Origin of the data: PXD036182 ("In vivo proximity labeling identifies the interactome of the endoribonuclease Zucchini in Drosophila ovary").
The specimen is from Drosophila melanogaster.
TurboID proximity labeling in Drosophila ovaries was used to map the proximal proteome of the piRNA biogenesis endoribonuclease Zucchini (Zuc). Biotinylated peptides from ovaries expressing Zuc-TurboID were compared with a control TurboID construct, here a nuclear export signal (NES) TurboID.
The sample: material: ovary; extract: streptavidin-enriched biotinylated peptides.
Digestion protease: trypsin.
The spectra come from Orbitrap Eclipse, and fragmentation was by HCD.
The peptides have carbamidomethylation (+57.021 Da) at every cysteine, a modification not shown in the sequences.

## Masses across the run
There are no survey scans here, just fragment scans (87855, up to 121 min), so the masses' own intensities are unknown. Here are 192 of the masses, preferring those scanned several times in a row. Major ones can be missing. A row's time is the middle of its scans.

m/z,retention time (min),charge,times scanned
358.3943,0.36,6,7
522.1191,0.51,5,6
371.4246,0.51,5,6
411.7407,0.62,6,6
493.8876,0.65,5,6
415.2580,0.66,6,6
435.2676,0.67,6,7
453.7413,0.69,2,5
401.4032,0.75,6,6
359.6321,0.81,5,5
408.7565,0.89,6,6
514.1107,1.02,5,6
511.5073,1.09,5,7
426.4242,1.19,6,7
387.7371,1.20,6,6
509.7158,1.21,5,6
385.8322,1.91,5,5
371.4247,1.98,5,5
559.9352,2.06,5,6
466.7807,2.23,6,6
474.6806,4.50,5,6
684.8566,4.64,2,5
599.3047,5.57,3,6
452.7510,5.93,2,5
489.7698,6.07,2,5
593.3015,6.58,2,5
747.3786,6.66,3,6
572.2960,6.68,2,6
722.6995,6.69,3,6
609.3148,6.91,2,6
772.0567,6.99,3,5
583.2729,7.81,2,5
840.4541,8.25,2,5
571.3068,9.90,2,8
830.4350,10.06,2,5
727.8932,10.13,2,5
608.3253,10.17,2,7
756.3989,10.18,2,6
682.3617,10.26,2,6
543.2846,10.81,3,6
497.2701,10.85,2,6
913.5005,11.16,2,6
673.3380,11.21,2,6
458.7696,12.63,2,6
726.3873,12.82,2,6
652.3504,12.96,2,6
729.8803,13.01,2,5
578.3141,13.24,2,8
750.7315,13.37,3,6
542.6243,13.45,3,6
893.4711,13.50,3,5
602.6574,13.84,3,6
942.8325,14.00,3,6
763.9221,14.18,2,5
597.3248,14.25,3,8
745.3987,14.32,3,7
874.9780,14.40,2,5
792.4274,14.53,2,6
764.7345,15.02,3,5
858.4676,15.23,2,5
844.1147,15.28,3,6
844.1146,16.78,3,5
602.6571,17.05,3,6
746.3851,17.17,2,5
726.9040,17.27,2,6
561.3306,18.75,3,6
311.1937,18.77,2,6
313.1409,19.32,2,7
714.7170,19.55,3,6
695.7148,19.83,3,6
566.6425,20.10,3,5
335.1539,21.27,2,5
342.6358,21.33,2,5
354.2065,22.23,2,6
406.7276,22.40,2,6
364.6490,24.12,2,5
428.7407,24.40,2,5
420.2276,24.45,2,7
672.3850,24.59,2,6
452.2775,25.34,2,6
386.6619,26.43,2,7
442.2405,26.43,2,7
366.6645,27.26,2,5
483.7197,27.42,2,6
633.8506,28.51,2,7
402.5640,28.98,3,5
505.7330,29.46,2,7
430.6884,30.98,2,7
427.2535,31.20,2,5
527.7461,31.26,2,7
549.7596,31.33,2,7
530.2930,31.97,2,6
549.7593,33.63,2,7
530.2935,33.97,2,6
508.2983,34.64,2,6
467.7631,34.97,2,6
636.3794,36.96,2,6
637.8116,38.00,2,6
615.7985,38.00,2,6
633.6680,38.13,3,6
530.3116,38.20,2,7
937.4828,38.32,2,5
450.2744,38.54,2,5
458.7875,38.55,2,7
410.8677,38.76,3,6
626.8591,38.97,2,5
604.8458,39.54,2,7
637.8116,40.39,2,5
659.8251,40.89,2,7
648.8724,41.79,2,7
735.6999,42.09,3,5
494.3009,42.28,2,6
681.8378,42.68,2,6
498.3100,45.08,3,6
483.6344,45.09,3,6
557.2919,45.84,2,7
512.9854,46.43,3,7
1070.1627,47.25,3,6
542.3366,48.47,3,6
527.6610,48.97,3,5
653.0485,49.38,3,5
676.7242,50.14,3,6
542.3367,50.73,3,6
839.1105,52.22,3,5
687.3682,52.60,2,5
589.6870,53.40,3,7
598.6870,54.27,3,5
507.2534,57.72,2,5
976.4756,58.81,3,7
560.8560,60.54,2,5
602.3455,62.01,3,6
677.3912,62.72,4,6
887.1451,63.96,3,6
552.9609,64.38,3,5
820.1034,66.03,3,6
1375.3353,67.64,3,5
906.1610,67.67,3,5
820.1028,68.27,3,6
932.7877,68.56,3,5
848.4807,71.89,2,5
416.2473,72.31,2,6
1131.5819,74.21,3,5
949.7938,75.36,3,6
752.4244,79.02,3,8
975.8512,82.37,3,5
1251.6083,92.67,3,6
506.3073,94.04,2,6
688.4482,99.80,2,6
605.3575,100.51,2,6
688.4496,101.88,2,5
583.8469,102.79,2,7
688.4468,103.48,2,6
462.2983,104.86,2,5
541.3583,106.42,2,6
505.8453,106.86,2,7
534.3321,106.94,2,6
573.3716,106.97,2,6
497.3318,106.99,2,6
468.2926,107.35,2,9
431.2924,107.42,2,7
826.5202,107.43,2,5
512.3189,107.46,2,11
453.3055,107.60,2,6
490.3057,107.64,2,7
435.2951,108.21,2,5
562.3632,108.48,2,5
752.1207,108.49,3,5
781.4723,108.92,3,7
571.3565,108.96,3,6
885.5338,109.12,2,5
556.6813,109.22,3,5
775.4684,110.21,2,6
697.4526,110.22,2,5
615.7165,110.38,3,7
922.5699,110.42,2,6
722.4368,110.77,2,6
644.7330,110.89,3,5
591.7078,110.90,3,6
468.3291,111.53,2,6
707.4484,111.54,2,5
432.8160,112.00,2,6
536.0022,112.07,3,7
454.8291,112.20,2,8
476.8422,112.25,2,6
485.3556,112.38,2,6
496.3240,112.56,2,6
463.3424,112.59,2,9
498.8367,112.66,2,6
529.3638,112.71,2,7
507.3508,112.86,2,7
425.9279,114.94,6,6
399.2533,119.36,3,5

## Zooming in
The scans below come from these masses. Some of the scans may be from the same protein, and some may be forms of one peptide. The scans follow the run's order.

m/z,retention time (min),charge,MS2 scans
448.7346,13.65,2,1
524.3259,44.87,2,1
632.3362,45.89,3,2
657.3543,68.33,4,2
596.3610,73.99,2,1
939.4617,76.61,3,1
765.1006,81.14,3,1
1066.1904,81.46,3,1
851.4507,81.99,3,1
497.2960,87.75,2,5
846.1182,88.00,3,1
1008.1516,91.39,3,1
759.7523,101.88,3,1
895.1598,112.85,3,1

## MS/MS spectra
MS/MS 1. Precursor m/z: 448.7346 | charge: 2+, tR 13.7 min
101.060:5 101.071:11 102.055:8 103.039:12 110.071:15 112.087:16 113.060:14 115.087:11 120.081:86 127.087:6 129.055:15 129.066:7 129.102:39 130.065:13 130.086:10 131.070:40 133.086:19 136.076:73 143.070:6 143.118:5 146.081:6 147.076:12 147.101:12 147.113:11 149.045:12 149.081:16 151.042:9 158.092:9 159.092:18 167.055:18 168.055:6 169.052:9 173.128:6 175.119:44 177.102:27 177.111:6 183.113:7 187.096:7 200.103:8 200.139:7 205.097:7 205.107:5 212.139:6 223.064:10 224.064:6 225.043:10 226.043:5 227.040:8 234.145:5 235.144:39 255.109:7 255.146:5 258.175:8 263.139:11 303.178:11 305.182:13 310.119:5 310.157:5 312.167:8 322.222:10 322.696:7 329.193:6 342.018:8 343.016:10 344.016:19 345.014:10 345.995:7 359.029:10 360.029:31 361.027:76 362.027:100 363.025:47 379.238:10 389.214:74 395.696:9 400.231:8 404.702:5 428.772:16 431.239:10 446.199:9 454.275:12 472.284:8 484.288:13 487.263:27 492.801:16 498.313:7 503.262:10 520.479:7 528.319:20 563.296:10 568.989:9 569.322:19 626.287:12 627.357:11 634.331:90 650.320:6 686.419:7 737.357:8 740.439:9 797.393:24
Annotated peaks:
m/z 175.12: y(1) +R
m/z 329.19: y(3) +GP
m/z 400.23: y(4) +A
m/z 487.26: y(5) +S
m/z 634.33: y(6) +F
m/z 797.39: y(7) +Y
m/z 263.14: b(2) +VY
m/z 158.09: y(1)-17
m/z 255.15: y(2)-17
m/z 312.17: y(3)-17
m/z 235.14: a(2)
m/z 112.09: immonium R-17
m/z 120.08: immonium F
m/z 136.08: immonium Y
Best hit: VYFSAGPR
Match probability: 99%
Protein: AT19154p (Scox, Q9VMX4)

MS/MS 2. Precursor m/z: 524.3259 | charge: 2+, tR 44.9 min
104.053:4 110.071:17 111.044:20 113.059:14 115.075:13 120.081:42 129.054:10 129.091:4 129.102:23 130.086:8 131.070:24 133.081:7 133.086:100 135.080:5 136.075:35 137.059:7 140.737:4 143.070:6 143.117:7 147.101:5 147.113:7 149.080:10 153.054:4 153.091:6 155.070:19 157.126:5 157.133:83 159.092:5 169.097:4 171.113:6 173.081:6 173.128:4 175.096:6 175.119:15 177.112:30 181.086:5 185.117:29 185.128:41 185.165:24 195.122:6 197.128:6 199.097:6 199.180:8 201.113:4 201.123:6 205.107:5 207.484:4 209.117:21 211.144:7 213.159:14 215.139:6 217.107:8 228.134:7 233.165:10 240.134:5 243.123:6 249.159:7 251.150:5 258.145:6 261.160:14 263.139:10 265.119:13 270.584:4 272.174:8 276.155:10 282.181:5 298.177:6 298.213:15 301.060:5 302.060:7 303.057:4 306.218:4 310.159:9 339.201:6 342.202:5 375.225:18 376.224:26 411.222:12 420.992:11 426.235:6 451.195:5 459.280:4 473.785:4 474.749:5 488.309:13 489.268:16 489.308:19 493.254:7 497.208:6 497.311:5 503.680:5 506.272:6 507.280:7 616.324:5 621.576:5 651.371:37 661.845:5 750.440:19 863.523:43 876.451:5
Annotated peaks:
m/z 147.11: y(1) +K
m/z 276.16: y(2) +E
m/z 375.23: y(3) +V
m/z 488.31: y(4) +L
m/z 651.37: y(5) +Y
m/z 750.44: y(6) +V
m/z 863.52: y(7) +L
m/z 185.13: b(2) +AI
m/z 298.21: b(3) +L
m/z 129.10: y(1)-18
m/z 130.09: y(1)-17
m/z 258.15: y(2)-18
m/z 157.13: a(2)
m/z 342.20: LVE internal
m/z 376.22: LVY internal
m/z 489.31: ILVY internal
m/z 136.08: immonium Y
Best hit: AILVYLVEK
Match probability: 99%
Protein: Inactive glutathione S-transferase D3 (GstD3, Q9VG97)

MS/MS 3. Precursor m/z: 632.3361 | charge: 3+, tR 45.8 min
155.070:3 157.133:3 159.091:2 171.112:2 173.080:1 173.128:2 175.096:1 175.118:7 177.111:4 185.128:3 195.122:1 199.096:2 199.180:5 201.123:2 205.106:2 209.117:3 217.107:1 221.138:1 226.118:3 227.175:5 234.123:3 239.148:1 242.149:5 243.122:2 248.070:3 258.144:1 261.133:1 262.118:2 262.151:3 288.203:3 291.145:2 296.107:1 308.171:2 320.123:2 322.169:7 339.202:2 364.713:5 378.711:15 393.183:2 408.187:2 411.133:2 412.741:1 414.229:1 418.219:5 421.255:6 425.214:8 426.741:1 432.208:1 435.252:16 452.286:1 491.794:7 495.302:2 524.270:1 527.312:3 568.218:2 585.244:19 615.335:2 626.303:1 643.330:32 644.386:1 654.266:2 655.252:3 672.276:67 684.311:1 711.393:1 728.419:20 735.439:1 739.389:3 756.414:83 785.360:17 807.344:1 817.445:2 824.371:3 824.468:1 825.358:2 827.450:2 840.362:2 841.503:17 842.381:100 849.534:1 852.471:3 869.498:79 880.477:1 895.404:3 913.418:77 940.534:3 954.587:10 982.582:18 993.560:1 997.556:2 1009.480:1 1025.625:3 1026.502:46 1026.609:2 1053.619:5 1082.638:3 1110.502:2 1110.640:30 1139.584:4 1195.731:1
Annotated peaks:
m/z 175.12: y(1) +R
m/z 262.15: y(2) +S
m/z 425.21: y(3) +Y
m/z 585.24: y(4) +C
m/z 672.28: y(5) +S
m/z 785.36: y(6) +I
m/z 393.18: y(6)^2
m/z 842.38: y(7) +G
m/z 913.42: y(8) +A
m/z 1026.50: y(9) +I
m/z 1139.58: y(10) +I
m/z 739.39: y(13)^2 +PQI
m/z 262.12: b(2) +NF
m/z 418.22: b(3) +R
m/z 643.33: b(5) +PQ
m/z 322.17: b(5)^2
m/z 756.41: b(6) +I
m/z 378.71: b(6)^2
m/z 869.50: b(7) +I
m/z 435.25: b(7)^2
m/z 982.58: b(8) +I
m/z 491.79: b(8)^2
m/z 1053.62: b(9) +A
m/z 527.31: b(9)^2
m/z 1110.64: b(10) +G
m/z 408.19: y(3)-17
m/z 568.22: y(4)-17
m/z 654.27: y(5)-18
m/z 655.25: y(5)-17
m/z 824.37: y(7)-18
m/z 825.36: y(7)-17
m/z 895.40: y(8)-18
m/z 1009.48: y(9)-17
m/z 626.30: b(5)-17
m/z 852.47: b(7)-17
m/z 426.74: b(7)-17^2
m/z 234.12: a(2)
m/z 615.34: a(5)
m/z 728.42: a(6)
m/z 841.50: a(7)
m/z 954.59: a(8)
m/z 1025.63: a(9)
m/z 1082.64: a(10)
m/z 157.13: IA-28 internal
m/z 171.11: GI internal
m/z 173.13: IS-28 internal
m/z 185.13: IA internal
m/z 199.18: II-28 internal
m/z 201.12: IS internal
m/z 226.12: PQ internal
m/z 227.18: II internal
m/z 242.15: QI internal
m/z 248.07: SC internal
m/z 258.14: GIS internal
m/z 339.20: PQI internal
m/z 411.13: SCY internal
m/z 452.29: PQII internal
m/z 495.30: RPQI internal
Best hit: NFRPQIIIAGISCYSR
Match probability: 99%
Protein: Serine hydroxymethyltransferase (Shmt, Q9W457)

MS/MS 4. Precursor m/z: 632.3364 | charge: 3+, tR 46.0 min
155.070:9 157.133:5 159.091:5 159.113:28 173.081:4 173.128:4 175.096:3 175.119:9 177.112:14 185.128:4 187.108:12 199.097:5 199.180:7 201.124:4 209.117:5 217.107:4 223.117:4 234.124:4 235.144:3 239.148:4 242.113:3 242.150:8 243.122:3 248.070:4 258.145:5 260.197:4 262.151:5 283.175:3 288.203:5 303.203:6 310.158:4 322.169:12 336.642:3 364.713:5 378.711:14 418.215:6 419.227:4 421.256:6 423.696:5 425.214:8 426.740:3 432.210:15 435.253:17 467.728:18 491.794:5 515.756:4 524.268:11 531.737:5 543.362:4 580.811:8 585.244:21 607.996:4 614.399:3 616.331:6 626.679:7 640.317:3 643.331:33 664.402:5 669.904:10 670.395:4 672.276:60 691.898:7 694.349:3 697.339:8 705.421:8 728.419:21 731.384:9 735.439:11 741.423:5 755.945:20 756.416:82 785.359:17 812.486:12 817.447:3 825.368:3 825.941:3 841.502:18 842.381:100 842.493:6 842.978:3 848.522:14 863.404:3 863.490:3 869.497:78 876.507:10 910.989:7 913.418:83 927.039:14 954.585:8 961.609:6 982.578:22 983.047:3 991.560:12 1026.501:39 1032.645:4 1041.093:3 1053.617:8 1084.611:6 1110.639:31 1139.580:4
The same precursor as scan 3 and at about the same time. The peaks in common include scan 3's y(3), y(4), y(5), y(6), y(7), y(8), y(9) and y(10).
Annotated peaks:
m/z 175.12: y(1) +R
m/z 262.15: y(2) +S
m/z 425.21: y(3) +Y
m/z 585.24: y(4) +C
m/z 672.28: y(5) +S
m/z 336.64: y(5)^2
m/z 785.36: y(6) +I
m/z 842.38: y(7) +G
m/z 913.42: y(8) +A
m/z 1026.50: y(9) +I
m/z 1139.58: y(10) +I
m/z 817.45: y(14)^2
m/z 418.22: b(3) +NFR
m/z 643.33: b(5) +PQ
m/z 322.17: b(5)^2
m/z 756.42: b(6) +I
m/z 378.71: b(6)^2
m/z 869.50: b(7) +I
m/z 435.25: b(7)^2
m/z 982.58: b(8) +I
m/z 491.79: b(8)^2
m/z 1053.62: b(9) +A
m/z 1110.64: b(10) +G
m/z 426.74: b(7)-17^2
m/z 234.12: a(2)
m/z 728.42: a(6)
m/z 841.50: a(7)
m/z 954.59: a(8)
m/z 157.13: IA-28 internal
m/z 173.13: IS-28 internal
m/z 185.13: IA internal
m/z 201.12: IS internal
m/z 242.15: QI internal
m/z 248.07: SC internal
m/z 258.15: GIS internal
Best hit: NFRPQIIIAGISCYSR
Match probability: 99%
Protein: Serine hydroxymethyltransferase (Shmt, Q9W457)

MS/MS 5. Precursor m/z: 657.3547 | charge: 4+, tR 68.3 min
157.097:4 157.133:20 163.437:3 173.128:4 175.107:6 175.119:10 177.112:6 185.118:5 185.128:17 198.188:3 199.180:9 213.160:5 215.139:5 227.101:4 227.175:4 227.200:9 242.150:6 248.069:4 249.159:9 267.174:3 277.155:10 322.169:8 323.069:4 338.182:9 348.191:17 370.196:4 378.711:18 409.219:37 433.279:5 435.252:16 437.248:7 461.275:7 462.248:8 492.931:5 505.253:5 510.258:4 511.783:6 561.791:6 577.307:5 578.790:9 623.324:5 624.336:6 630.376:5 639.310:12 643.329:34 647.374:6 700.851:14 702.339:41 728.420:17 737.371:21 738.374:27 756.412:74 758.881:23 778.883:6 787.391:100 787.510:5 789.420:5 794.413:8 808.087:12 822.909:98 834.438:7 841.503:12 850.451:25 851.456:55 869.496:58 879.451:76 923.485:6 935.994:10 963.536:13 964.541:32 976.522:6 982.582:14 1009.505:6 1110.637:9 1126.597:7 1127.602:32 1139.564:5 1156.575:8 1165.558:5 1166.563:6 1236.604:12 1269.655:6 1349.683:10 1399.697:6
Against scan 4, the neutral mass is about 731.40 Da heavier. The peaks in common include scan 4's b(5)^2, b(6), b(6)^2, b(7), b(7)^2, b(8), b(10) and y(1). Shifted by that mass, divided by the ion's charge: scan 4's y(5)^2 to 702.34 (y(11)^2 here).
Annotated peaks:
m/z 175.12: y(1) +R
m/z 409.22: y(3) +YA
m/z 702.34: y(11)^2
m/z 758.88: y(12)^2 +I
m/z 787.39: y(13)^2 +G
m/z 822.91: y(14)^2 +A
m/z 879.45: y(15)^2 +I
m/z 935.99: y(16)^2 +I
m/z 624.34: y(16)^3
m/z 643.33: b(5)
m/z 322.17: b(5)^2
m/z 756.41: b(6) +I
m/z 378.71: b(6)^2
m/z 869.50: b(7) +I
m/z 435.25: b(7)^2
m/z 982.58: b(8) +I
m/z 1110.64: b(10) +AG
m/z 794.41: b(20)^3
m/z 976.52: y(8)-17
m/z 778.88: y(13)-17^2
m/z 370.20: b(6)-17^2
m/z 647.37: b(12)-17^2
m/z 728.42: a(6)
m/z 841.50: a(7)
m/z 199.18: II-28 internal
m/z 227.18: II internal
m/z 242.15: QI internal
m/z 248.07: SC internal
Best hit: NFRPQIIIAGISCYSRLLDYAR
Match probability: 90%
Protein: Serine hydroxymethyltransferase (Shmt, Q9W457)
Probably mixed in: ALYLLNWVYR [z=2] - b(2) 185.13, y(2) 338.18, b(3) 348.19, y(3) 437.25, b(4) 461.28, y(5) 737.37, y(6) 850.45, y(7) 963.54, y(8) 1126.60

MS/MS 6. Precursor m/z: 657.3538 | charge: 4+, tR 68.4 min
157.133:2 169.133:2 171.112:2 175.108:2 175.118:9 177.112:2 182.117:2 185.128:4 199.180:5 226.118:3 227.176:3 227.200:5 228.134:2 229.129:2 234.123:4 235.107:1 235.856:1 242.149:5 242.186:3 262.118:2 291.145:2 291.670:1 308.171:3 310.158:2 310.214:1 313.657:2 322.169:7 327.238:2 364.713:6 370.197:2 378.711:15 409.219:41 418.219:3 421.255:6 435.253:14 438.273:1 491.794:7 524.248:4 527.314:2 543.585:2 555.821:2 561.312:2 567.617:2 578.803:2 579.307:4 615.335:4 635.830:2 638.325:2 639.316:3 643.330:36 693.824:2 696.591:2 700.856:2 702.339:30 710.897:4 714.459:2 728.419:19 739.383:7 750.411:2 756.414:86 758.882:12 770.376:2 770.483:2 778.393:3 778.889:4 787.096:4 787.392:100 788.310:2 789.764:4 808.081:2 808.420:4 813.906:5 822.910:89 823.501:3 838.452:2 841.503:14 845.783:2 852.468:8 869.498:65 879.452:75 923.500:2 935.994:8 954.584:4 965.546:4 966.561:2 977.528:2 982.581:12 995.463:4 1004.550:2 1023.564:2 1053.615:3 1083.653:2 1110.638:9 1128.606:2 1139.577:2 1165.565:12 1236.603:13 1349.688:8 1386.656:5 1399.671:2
The same precursor as scan 5 and at about the same time. Recurring here: that scan's y(1), y(3), y(11)^2, y(12)^2, y(13)^2, y(14)^2, y(15)^2 and y(16)^2.
Annotated peaks:
m/z 175.12: y(1) +R
m/z 409.22: y(3) +YA
m/z 524.25: y(4) +D
m/z 750.41: y(6) +LL
m/z 578.80: y(9)^2 +YSR
m/z 702.34: y(11)^2 +SC
m/z 758.88: y(12)^2 +I
m/z 787.39: y(13)^2 +G
m/z 822.91: y(14)^2 +A
m/z 879.45: y(15)^2 +I
m/z 935.99: y(16)^2 +I
m/z 262.12: b(2) +NF
m/z 418.22: b(3) +R
m/z 643.33: b(5) +PQ
m/z 322.17: b(5)^2
m/z 756.41: b(6) +I
m/z 378.71: b(6)^2
m/z 869.50: b(7) +I
m/z 435.25: b(7)^2
m/z 982.58: b(8) +I
m/z 491.79: b(8)^2
m/z 1053.62: b(9) +A
m/z 527.31: b(9)^2
m/z 1110.64: b(10) +G
m/z 555.82: b(10)^2
m/z 229.13: y(2)-17
m/z 1139.58: y(9)-17
m/z 1386.66: y(11)-17
m/z 693.82: y(11)-17^2
m/z 778.39: y(13)-18^2
m/z 813.91: y(14)-18^2
m/z 313.66: b(5)-17^2
m/z 739.38: b(6)-17
m/z 370.20: b(6)-17^2
m/z 852.47: b(7)-17
m/z 808.42: b(14)-18^2
m/z 234.12: a(2)
m/z 615.34: a(5)
m/z 728.42: a(6)
m/z 841.50: a(7)
m/z 954.58: a(8)
m/z 157.13: IA-28 internal
m/z 171.11: GI internal
m/z 185.13: IA internal
m/z 199.18: II-28 internal
m/z 226.12: PQ internal
m/z 227.18: II internal
m/z 235.11: YA internal
m/z 242.15: QI internal
m/z 778.89: y(13)-18^2 M+1
Best hit: NFRPQIIIAGISCYSRLLDYAR
Match probability: 99%
Protein: Serine hydroxymethyltransferase (Shmt, Q9W457)

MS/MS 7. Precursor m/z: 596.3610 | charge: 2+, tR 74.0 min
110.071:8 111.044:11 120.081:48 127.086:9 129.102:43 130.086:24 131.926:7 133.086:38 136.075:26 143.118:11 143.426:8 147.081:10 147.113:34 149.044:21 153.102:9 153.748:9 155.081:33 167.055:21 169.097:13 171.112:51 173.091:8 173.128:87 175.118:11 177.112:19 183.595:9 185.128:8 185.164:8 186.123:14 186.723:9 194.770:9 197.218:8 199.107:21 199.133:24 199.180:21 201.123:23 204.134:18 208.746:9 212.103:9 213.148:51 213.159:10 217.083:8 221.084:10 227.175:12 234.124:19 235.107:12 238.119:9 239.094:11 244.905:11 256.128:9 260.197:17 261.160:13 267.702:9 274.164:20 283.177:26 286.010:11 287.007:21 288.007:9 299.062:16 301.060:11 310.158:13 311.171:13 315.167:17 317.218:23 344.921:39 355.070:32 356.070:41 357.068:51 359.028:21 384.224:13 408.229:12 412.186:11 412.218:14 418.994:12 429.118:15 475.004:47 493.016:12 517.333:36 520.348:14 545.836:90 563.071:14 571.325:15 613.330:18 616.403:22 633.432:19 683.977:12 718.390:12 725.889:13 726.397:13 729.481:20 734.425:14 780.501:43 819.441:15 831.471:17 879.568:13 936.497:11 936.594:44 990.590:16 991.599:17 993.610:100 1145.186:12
Annotated peaks:
m/z 147.11: y(1) +K
m/z 260.20: y(2) +I
m/z 520.35: y(4) +FL
m/z 633.43: y(5) +L
m/z 317.22: y(5)^2
m/z 780.50: y(6) +F
m/z 879.57: y(7) +V
m/z 936.59: y(8) +G
m/z 993.61: y(9) +G
m/z 545.84: y(10)^2 +P
m/z 199.11: b(2) +TP
m/z 256.13: b(3) +G
m/z 412.22: b(5) +GV
m/z 819.44: b(8) +FLF
m/z 129.10: y(1)-18
m/z 130.09: y(1)-17
m/z 616.40: y(5)-17
m/z 238.12: b(3)-18
m/z 171.11: a(2)
m/z 384.22: a(5)
m/z 212.10: PGG internal
m/z 311.17: PGGV internal
m/z 408.23: FLF internal
m/z 571.33: PGGVFL internal
m/z 120.08: immonium F
Best hit: TPGGVFLFLIK
Match probability: 99%
Protein: Phosphorylated adapter RNA export protein (Phax, Q8SYG4)

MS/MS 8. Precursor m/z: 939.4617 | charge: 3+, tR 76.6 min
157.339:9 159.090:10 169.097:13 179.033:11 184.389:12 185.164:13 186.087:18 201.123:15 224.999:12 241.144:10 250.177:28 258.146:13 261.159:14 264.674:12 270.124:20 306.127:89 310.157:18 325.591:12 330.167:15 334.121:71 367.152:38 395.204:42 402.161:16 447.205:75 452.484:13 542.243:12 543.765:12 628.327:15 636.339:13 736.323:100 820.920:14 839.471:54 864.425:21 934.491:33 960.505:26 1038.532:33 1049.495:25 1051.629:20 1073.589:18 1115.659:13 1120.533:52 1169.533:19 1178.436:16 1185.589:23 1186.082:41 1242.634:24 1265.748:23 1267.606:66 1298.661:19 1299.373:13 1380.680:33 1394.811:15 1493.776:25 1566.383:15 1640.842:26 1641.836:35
Annotated peaks:
m/z 395.20: y(3) +GYR
m/z 736.32: y(6) +PED
m/z 864.43: y(7) +K
m/z 1049.50: y(9) +NA
m/z 1120.53: y(10) +A
m/z 1267.61: y(11) +F
m/z 1380.68: y(12) +I
m/z 1493.78: y(13) +L
m/z 1640.84: y(14) +F
m/z 820.92: y(14)^2
m/z 934.49: y(17)^2 +AGV
m/z 1185.59: y(22)^2
m/z 334.12: b(2) +M(ox)W
m/z 447.21: b(3) +I
m/z 270.12: b(2)-64
m/z 306.13: a(2)
m/z 201.12: IS internal
m/z 261.16: FL internal
m/z 159.09: immonium W
m/z 1186.08: y(22)^2 M+1
m/z 1641.84: y(14) M+1
Best hit: M(ox)WISNSDVAGVFLIFANAKPEDGYR
Match probability: 98%
Protein: Short/branched chain specific acyl-CoA dehydrogenase, mitochondrial (CG3902, Q95U46)
Probably mixed in: ANTDILLGFNCGFQTLLVGSGIHQLK [z=3] - b(2) 186.09, b(4) 402.16, b(6) 628.33, y(8) 839.47, y(10) 1051.63, y(12) 1265.75

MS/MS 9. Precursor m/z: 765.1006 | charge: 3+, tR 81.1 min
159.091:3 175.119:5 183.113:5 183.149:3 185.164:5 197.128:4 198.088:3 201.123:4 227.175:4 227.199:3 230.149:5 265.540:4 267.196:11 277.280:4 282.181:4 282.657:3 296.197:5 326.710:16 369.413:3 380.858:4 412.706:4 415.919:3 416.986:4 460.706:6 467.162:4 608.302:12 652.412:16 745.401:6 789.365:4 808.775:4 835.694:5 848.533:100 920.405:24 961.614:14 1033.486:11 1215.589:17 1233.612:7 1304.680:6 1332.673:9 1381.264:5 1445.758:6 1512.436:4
Annotated peaks:
m/z 175.12: y(1) +R
m/z 652.41: y(6)
m/z 326.71: y(6)^2
m/z 848.53: y(8) +PV
m/z 961.61: y(9) +L
m/z 789.37: b(6)
m/z 920.41: b(7) +M
m/z 460.71: b(7)^2
m/z 1033.49: b(8) +I
m/z 1233.61: b(10) +VT
m/z 1332.67: b(11) +V
m/z 1445.76: b(12) +L
m/z 1215.59: b(10)-18
m/z 608.30: b(10)-18^2
m/z 1304.68: a(11)
m/z 183.11: VT-18 internal
m/z 197.13: PV internal
m/z 201.12: VT internal
m/z 282.18: PLA internal
m/z 159.09: immonium W
Best hit: YARPDWMIVTVLPVPPLAVR
Match probability: 90%
Protein: DNA-directed RNA polymerase II subunit RPB1 (Polr2A, P04052)

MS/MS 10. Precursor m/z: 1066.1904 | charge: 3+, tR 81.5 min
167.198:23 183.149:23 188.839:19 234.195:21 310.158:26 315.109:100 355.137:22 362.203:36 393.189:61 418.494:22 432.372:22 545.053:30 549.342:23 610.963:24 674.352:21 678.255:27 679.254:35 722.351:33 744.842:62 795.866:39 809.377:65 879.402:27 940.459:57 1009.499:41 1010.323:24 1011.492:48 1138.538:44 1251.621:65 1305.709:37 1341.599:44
Annotated peaks:
m/z 362.20: y(3) +TNK
m/z 722.35: y(6) +SCL
m/z 809.38: y(7) +S
m/z 1009.50: y(9) +SL
m/z 1138.54: y(10) +E
m/z 1251.62: y(11) +L
m/z 940.46: b(8)
m/z 1011.49: b(9) +A
m/z 1341.60: b(12) +SEN
m/z 744.84: b(13)^2 +F
m/z 879.40: b(16)-18^2
Best hit: (pyro)-QREGLEMIASENFTSVAVLESLSSCLTNK
Match probability: 90%
Protein: Serine hydroxymethyltransferase (Shmt, Q9W457)

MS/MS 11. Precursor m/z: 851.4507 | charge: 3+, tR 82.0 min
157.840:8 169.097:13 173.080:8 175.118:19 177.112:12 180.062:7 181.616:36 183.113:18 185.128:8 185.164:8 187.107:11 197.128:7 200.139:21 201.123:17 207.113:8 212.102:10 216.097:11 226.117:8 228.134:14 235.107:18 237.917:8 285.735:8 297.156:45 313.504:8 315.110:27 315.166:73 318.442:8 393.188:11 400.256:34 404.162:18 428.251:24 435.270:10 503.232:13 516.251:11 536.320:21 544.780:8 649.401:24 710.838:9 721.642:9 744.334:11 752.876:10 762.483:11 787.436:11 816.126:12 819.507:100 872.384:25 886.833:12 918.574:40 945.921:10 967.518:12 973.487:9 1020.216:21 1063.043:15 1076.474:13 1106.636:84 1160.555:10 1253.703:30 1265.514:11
Annotated peaks:
m/z 175.12: y(1) +R
m/z 435.27: y(3) +FI
m/z 536.32: y(4) +T
m/z 649.40: y(5) +L
m/z 762.48: y(6) +L
m/z 819.51: y(7) +G
m/z 918.57: y(8) +V
m/z 1106.64: y(10) +GM
m/z 1253.70: y(11) +F
m/z 1063.04: y(19)^2
m/z 201.12: b(2) +VT
m/z 315.17: b(3) +N
m/z 428.25: b(4) +I
m/z 183.11: b(2)-18
m/z 297.16: b(3)-18
m/z 400.26: a(4)
m/z 169.10: PA internal
m/z 200.14: NI-28 internal
m/z 216.10: TN internal
m/z 228.13: NI internal
m/z 516.25: PATM(ox)V internal
Best hit: VTNIPATM(ox)VNNQFGMVGLLTFIR
Match probability: 99%
Protein: Regulator of gene activity (Rga, Q94547)

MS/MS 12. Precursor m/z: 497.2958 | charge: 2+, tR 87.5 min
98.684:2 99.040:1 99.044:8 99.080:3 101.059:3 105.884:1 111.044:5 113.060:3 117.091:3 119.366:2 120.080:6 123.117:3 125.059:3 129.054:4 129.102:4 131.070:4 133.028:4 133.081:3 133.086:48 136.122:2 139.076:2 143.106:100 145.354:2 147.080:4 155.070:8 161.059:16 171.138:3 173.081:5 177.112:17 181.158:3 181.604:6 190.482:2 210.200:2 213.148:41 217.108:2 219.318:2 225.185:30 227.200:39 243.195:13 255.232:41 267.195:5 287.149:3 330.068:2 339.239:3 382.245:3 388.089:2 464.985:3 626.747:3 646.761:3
Annotated peaks: none
Best hit: unidentified

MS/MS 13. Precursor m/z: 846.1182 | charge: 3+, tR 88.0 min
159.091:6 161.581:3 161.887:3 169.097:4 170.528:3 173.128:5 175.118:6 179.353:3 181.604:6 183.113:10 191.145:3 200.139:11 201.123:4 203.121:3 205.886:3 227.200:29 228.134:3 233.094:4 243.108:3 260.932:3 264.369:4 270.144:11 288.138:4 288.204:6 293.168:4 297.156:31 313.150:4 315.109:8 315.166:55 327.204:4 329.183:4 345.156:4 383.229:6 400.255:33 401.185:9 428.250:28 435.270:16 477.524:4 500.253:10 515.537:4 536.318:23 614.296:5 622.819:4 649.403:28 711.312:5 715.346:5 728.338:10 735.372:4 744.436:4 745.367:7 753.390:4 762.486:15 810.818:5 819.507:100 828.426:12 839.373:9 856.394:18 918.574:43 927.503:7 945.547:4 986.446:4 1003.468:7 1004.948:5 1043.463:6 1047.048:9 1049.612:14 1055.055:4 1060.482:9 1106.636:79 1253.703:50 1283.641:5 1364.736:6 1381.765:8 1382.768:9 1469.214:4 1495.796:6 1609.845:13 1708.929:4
Compared with scan 11, this peptide measures about 16.00 Da lighter. Shared peaks include that scan's y(3), y(4), y(5), y(6), y(7), y(8), y(10) and y(11). Shifted by that mass, divided by the ion's charge: that scan's y(19)^2 to 1055.06.
Annotated peaks:
m/z 175.12: y(1) +R
m/z 288.20: y(2) +I
m/z 435.27: y(3) +F
m/z 536.32: y(4) +T
m/z 649.40: y(5) +L
m/z 762.49: y(6) +L
m/z 819.51: y(7) +G
m/z 918.57: y(8) +V
m/z 1049.61: y(9) +M
m/z 1106.64: y(10) +G
m/z 1253.70: y(11) +F
m/z 1381.77: y(12) +Q
m/z 1495.80: y(13) +N
m/z 1609.85: y(14) +N
m/z 1708.93: y(15) +V
m/z 1055.06: y(19)^2
m/z 201.12: b(2) +VT
m/z 315.17: b(3) +N
m/z 428.25: b(4) +I
m/z 828.43: b(8)
m/z 927.50: b(9) +V
m/z 1283.64: b(12) +NNQ
m/z 1364.74: y(12)-17
m/z 183.11: b(2)-18
m/z 297.16: b(3)-18
m/z 173.13: a(2)
m/z 400.26: a(4)
m/z 169.10: PA internal
m/z 200.14: NI-28 internal
m/z 228.13: NI internal
m/z 233.09: TM internal
m/z 243.11: NQ internal
m/z 270.14: PAT internal
m/z 288.14: GMV internal
m/z 329.18: TNI internal
m/z 345.16: MVN internal
m/z 383.23: IPAT internal
m/z 401.19: PATM internal
m/z 500.25: PATMV internal
m/z 614.30: PATMVN internal
m/z 1382.77: y(12) M+1
Best hit: VTNIPATMVNNQFGMVGLLTFIR
Match probability: 99%
Protein: Regulator of gene activity (Rga, Q94547)

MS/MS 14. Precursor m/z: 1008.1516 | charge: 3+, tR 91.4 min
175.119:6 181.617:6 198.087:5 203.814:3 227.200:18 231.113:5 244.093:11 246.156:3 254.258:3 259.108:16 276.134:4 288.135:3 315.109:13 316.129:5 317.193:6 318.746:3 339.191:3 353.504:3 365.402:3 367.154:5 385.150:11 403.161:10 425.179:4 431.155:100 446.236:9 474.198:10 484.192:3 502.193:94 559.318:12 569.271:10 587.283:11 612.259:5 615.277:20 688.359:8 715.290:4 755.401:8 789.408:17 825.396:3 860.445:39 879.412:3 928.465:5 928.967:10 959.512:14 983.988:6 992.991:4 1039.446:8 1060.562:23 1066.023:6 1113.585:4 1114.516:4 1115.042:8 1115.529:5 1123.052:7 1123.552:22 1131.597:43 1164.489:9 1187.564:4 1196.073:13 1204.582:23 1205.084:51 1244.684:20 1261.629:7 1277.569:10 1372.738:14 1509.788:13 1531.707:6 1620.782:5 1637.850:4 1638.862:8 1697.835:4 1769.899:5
Annotated peaks:
m/z 175.12: y(1) +R
m/z 246.16: y(2) +A
m/z 317.19: y(3) +A
m/z 446.24: y(4) +E
m/z 559.32: y(5) +I
m/z 688.36: y(6) +E
m/z 789.41: y(7) +T
m/z 860.45: y(8) +A
m/z 959.51: y(9) +V
m/z 1060.56: y(10) +T
m/z 1131.60: y(11) +A
m/z 1244.68: y(12) +I
m/z 1372.74: y(13) +Q
m/z 1509.79: y(14) +H
m/z 755.40: y(14)^2
m/z 1637.85: y(15) +Q
m/z 928.47: y(17)^2 +SM
m/z 1066.02: y(19)^2 +FQ
m/z 1123.05: y(20)^2 +N
m/z 1204.58: y(21)^2 +Y
m/z 259.11: b(2) +(pyro)-QF
m/z 316.13: b(3) +G
m/z 431.16: b(4) +D
m/z 502.19: b(5) +A
m/z 615.28: b(6) +I
m/z 1039.45: b(9) +YNF
m/z 1113.59: y(11)-18
m/z 983.99: y(18)-17^2
m/z 1196.07: y(21)-17^2
m/z 231.11: a(2)
m/z 288.14: a(3)
m/z 403.16: a(4)
m/z 474.20: a(5)
m/z 587.28: a(6)
m/z 244.09: GDA internal
m/z 276.13: FQ internal
m/z 425.18: YNF internal
m/z 484.19: SMQH internal
m/z 928.97: y(17)^2 M+1
m/z 1205.08: y(21)^2 M+1
Best hit: (pyro)-QFGDAIYNFQSMQHQIATVATEIEAAR
Match probability: 99%
Protein: Short/branched chain specific acyl-CoA dehydrogenase, mitochondrial (CG3902, Q95U46)

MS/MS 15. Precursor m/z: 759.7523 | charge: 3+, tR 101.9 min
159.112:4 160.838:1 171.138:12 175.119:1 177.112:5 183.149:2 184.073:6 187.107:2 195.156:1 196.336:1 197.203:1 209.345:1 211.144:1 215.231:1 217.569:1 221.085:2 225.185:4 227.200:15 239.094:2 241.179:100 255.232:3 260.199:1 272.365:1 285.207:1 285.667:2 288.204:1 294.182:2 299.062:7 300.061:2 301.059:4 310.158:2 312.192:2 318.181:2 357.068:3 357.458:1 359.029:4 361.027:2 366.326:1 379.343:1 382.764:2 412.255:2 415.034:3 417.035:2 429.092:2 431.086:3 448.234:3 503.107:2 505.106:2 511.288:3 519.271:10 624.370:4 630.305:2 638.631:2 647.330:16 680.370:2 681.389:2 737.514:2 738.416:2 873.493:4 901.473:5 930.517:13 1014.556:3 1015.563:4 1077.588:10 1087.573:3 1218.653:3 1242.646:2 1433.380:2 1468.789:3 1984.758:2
Annotated peaks:
m/z 175.12: y(1) +R
m/z 288.20: y(2) +I
m/z 448.23: y(3) +C
m/z 519.27: y(4) +A
m/z 647.33: y(5) +Q
m/z 873.49: y(7) +IL
m/z 930.52: y(8) +G
m/z 1077.59: y(9) +F
m/z 187.11: b(2) +SV
m/z 1087.57: b(11)
m/z 630.31: y(5)-17
m/z 159.11: a(2)
m/z 294.18: PLT-18 internal
m/z 312.19: PLT internal
m/z 318.18: IFG internal
m/z 412.26: GILQ internal
m/z 511.29: PLTQA internal
m/z 624.37: PLTQAI internal
Best hit: SVPLTQAIGGYIFGILQACIR
Match probability: 99%
Protein: LD05247p (Dmel\CG8839, Q7K2E1)

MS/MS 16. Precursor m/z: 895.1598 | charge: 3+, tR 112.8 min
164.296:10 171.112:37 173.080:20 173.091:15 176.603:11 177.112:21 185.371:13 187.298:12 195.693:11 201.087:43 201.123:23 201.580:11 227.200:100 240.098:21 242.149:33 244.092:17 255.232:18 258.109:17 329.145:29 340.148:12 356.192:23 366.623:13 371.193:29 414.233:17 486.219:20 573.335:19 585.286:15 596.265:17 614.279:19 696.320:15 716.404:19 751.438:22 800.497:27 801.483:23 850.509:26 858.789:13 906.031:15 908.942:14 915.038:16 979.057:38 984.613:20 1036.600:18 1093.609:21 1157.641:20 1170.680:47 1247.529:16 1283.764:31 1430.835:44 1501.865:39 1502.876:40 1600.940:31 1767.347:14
Annotated peaks:
m/z 573.34: y(6)
m/z 800.50: y(8) +KV
m/z 984.61: y(10) +AL
m/z 1170.68: y(12) +DA
m/z 1283.76: y(13) +I
m/z 1430.84: y(14) +F
m/z 1501.87: y(15) +A
m/z 751.44: y(15)^2
m/z 1600.94: y(16) +V
m/z 850.51: y(17)^2 +V
m/z 979.06: y(19)^2 +EQ
m/z 171.11: b(2) +GL
m/z 242.15: b(3) +A
m/z 371.19: b(4) +E
m/z 614.28: b(6) +QD
m/z 201.12: y(2)-17
m/z 906.03: y(18)-17^2
m/z 596.27: b(6)-18
m/z 173.09: AE-28 internal
m/z 201.09: AE internal
m/z 240.10: EQ-18 internal
m/z 244.09: QD internal
m/z 258.11: EQ internal
m/z 329.15: AEQ internal
m/z 356.19: GVQA internal
m/z 486.22: EQDI internal
m/z 1502.88: y(15) M+1
Best hit: GLAEQDIEQVVAFIDAALKVGVQAAK
Match probability: 99%
Protein: Serine hydroxymethyltransferase (Shmt, Q9W457)

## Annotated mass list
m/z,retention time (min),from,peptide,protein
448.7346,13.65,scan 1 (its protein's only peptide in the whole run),VYFSAGPR,Scox (rests on one peptide)
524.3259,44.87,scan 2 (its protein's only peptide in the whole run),AILVYLVEK,GstD3 (rests on one peptide)
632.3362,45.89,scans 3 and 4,NFRPQIIIAGISCYSR,Shmt
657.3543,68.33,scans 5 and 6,NFRPQIIIAGISCYSRLLDYAR,Shmt
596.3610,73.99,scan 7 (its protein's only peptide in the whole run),TPGGVFLFLIK,Phax (rests on one peptide)
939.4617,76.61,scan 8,M(ox)WISNSDVAGVFLIFANAKPEDGYR,"Short/branched chain specific acyl-CoA dehydrogenase, mitochondrial (Q95U46)"
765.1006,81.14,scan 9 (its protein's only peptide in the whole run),YARPDWMIVTVLPVPPLAVR,Polr2A (rests on one peptide)
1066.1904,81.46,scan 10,(pyro)-QREGLEMIASENFTSVAVLESLSSCLTNK,Shmt
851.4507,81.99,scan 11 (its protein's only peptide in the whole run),VTNIPATM(ox)VNNQFGMVGLLTFIR,Rga (rests on one peptide)
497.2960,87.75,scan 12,not assigned,-
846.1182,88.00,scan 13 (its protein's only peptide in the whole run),VTNIPATMVNNQFGMVGLLTFIR,Rga (rests on one peptide)
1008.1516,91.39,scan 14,(pyro)-QFGDAIYNFQSMQHQIATVATEIEAAR,"Short/branched chain specific acyl-CoA dehydrogenase, mitochondrial (Q95U46)"
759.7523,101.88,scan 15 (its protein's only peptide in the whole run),SVPLTQAIGGYIFGILQACIR,LD05247p (Q7K2E1) (rests on one peptide)
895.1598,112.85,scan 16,GLAEQDIEQVVAFIDAALKVGVQAAK,Shmt

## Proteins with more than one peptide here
- Scans 3, 4, 5, 6, 10 and 16: 4 peptides of Serine hydroxymethyltransferase (Shmt, Q9W457). These scans cover residues 99-127, 247-268 and 466-491 of its 537 residues.
- Scans 8 and 14: 2 peptides of Short/branched chain specific acyl-CoA dehydrogenase, mitochondrial (CG3902, Q95U46). These scans cover residues 186-210 and 301-327 of its 414 residues.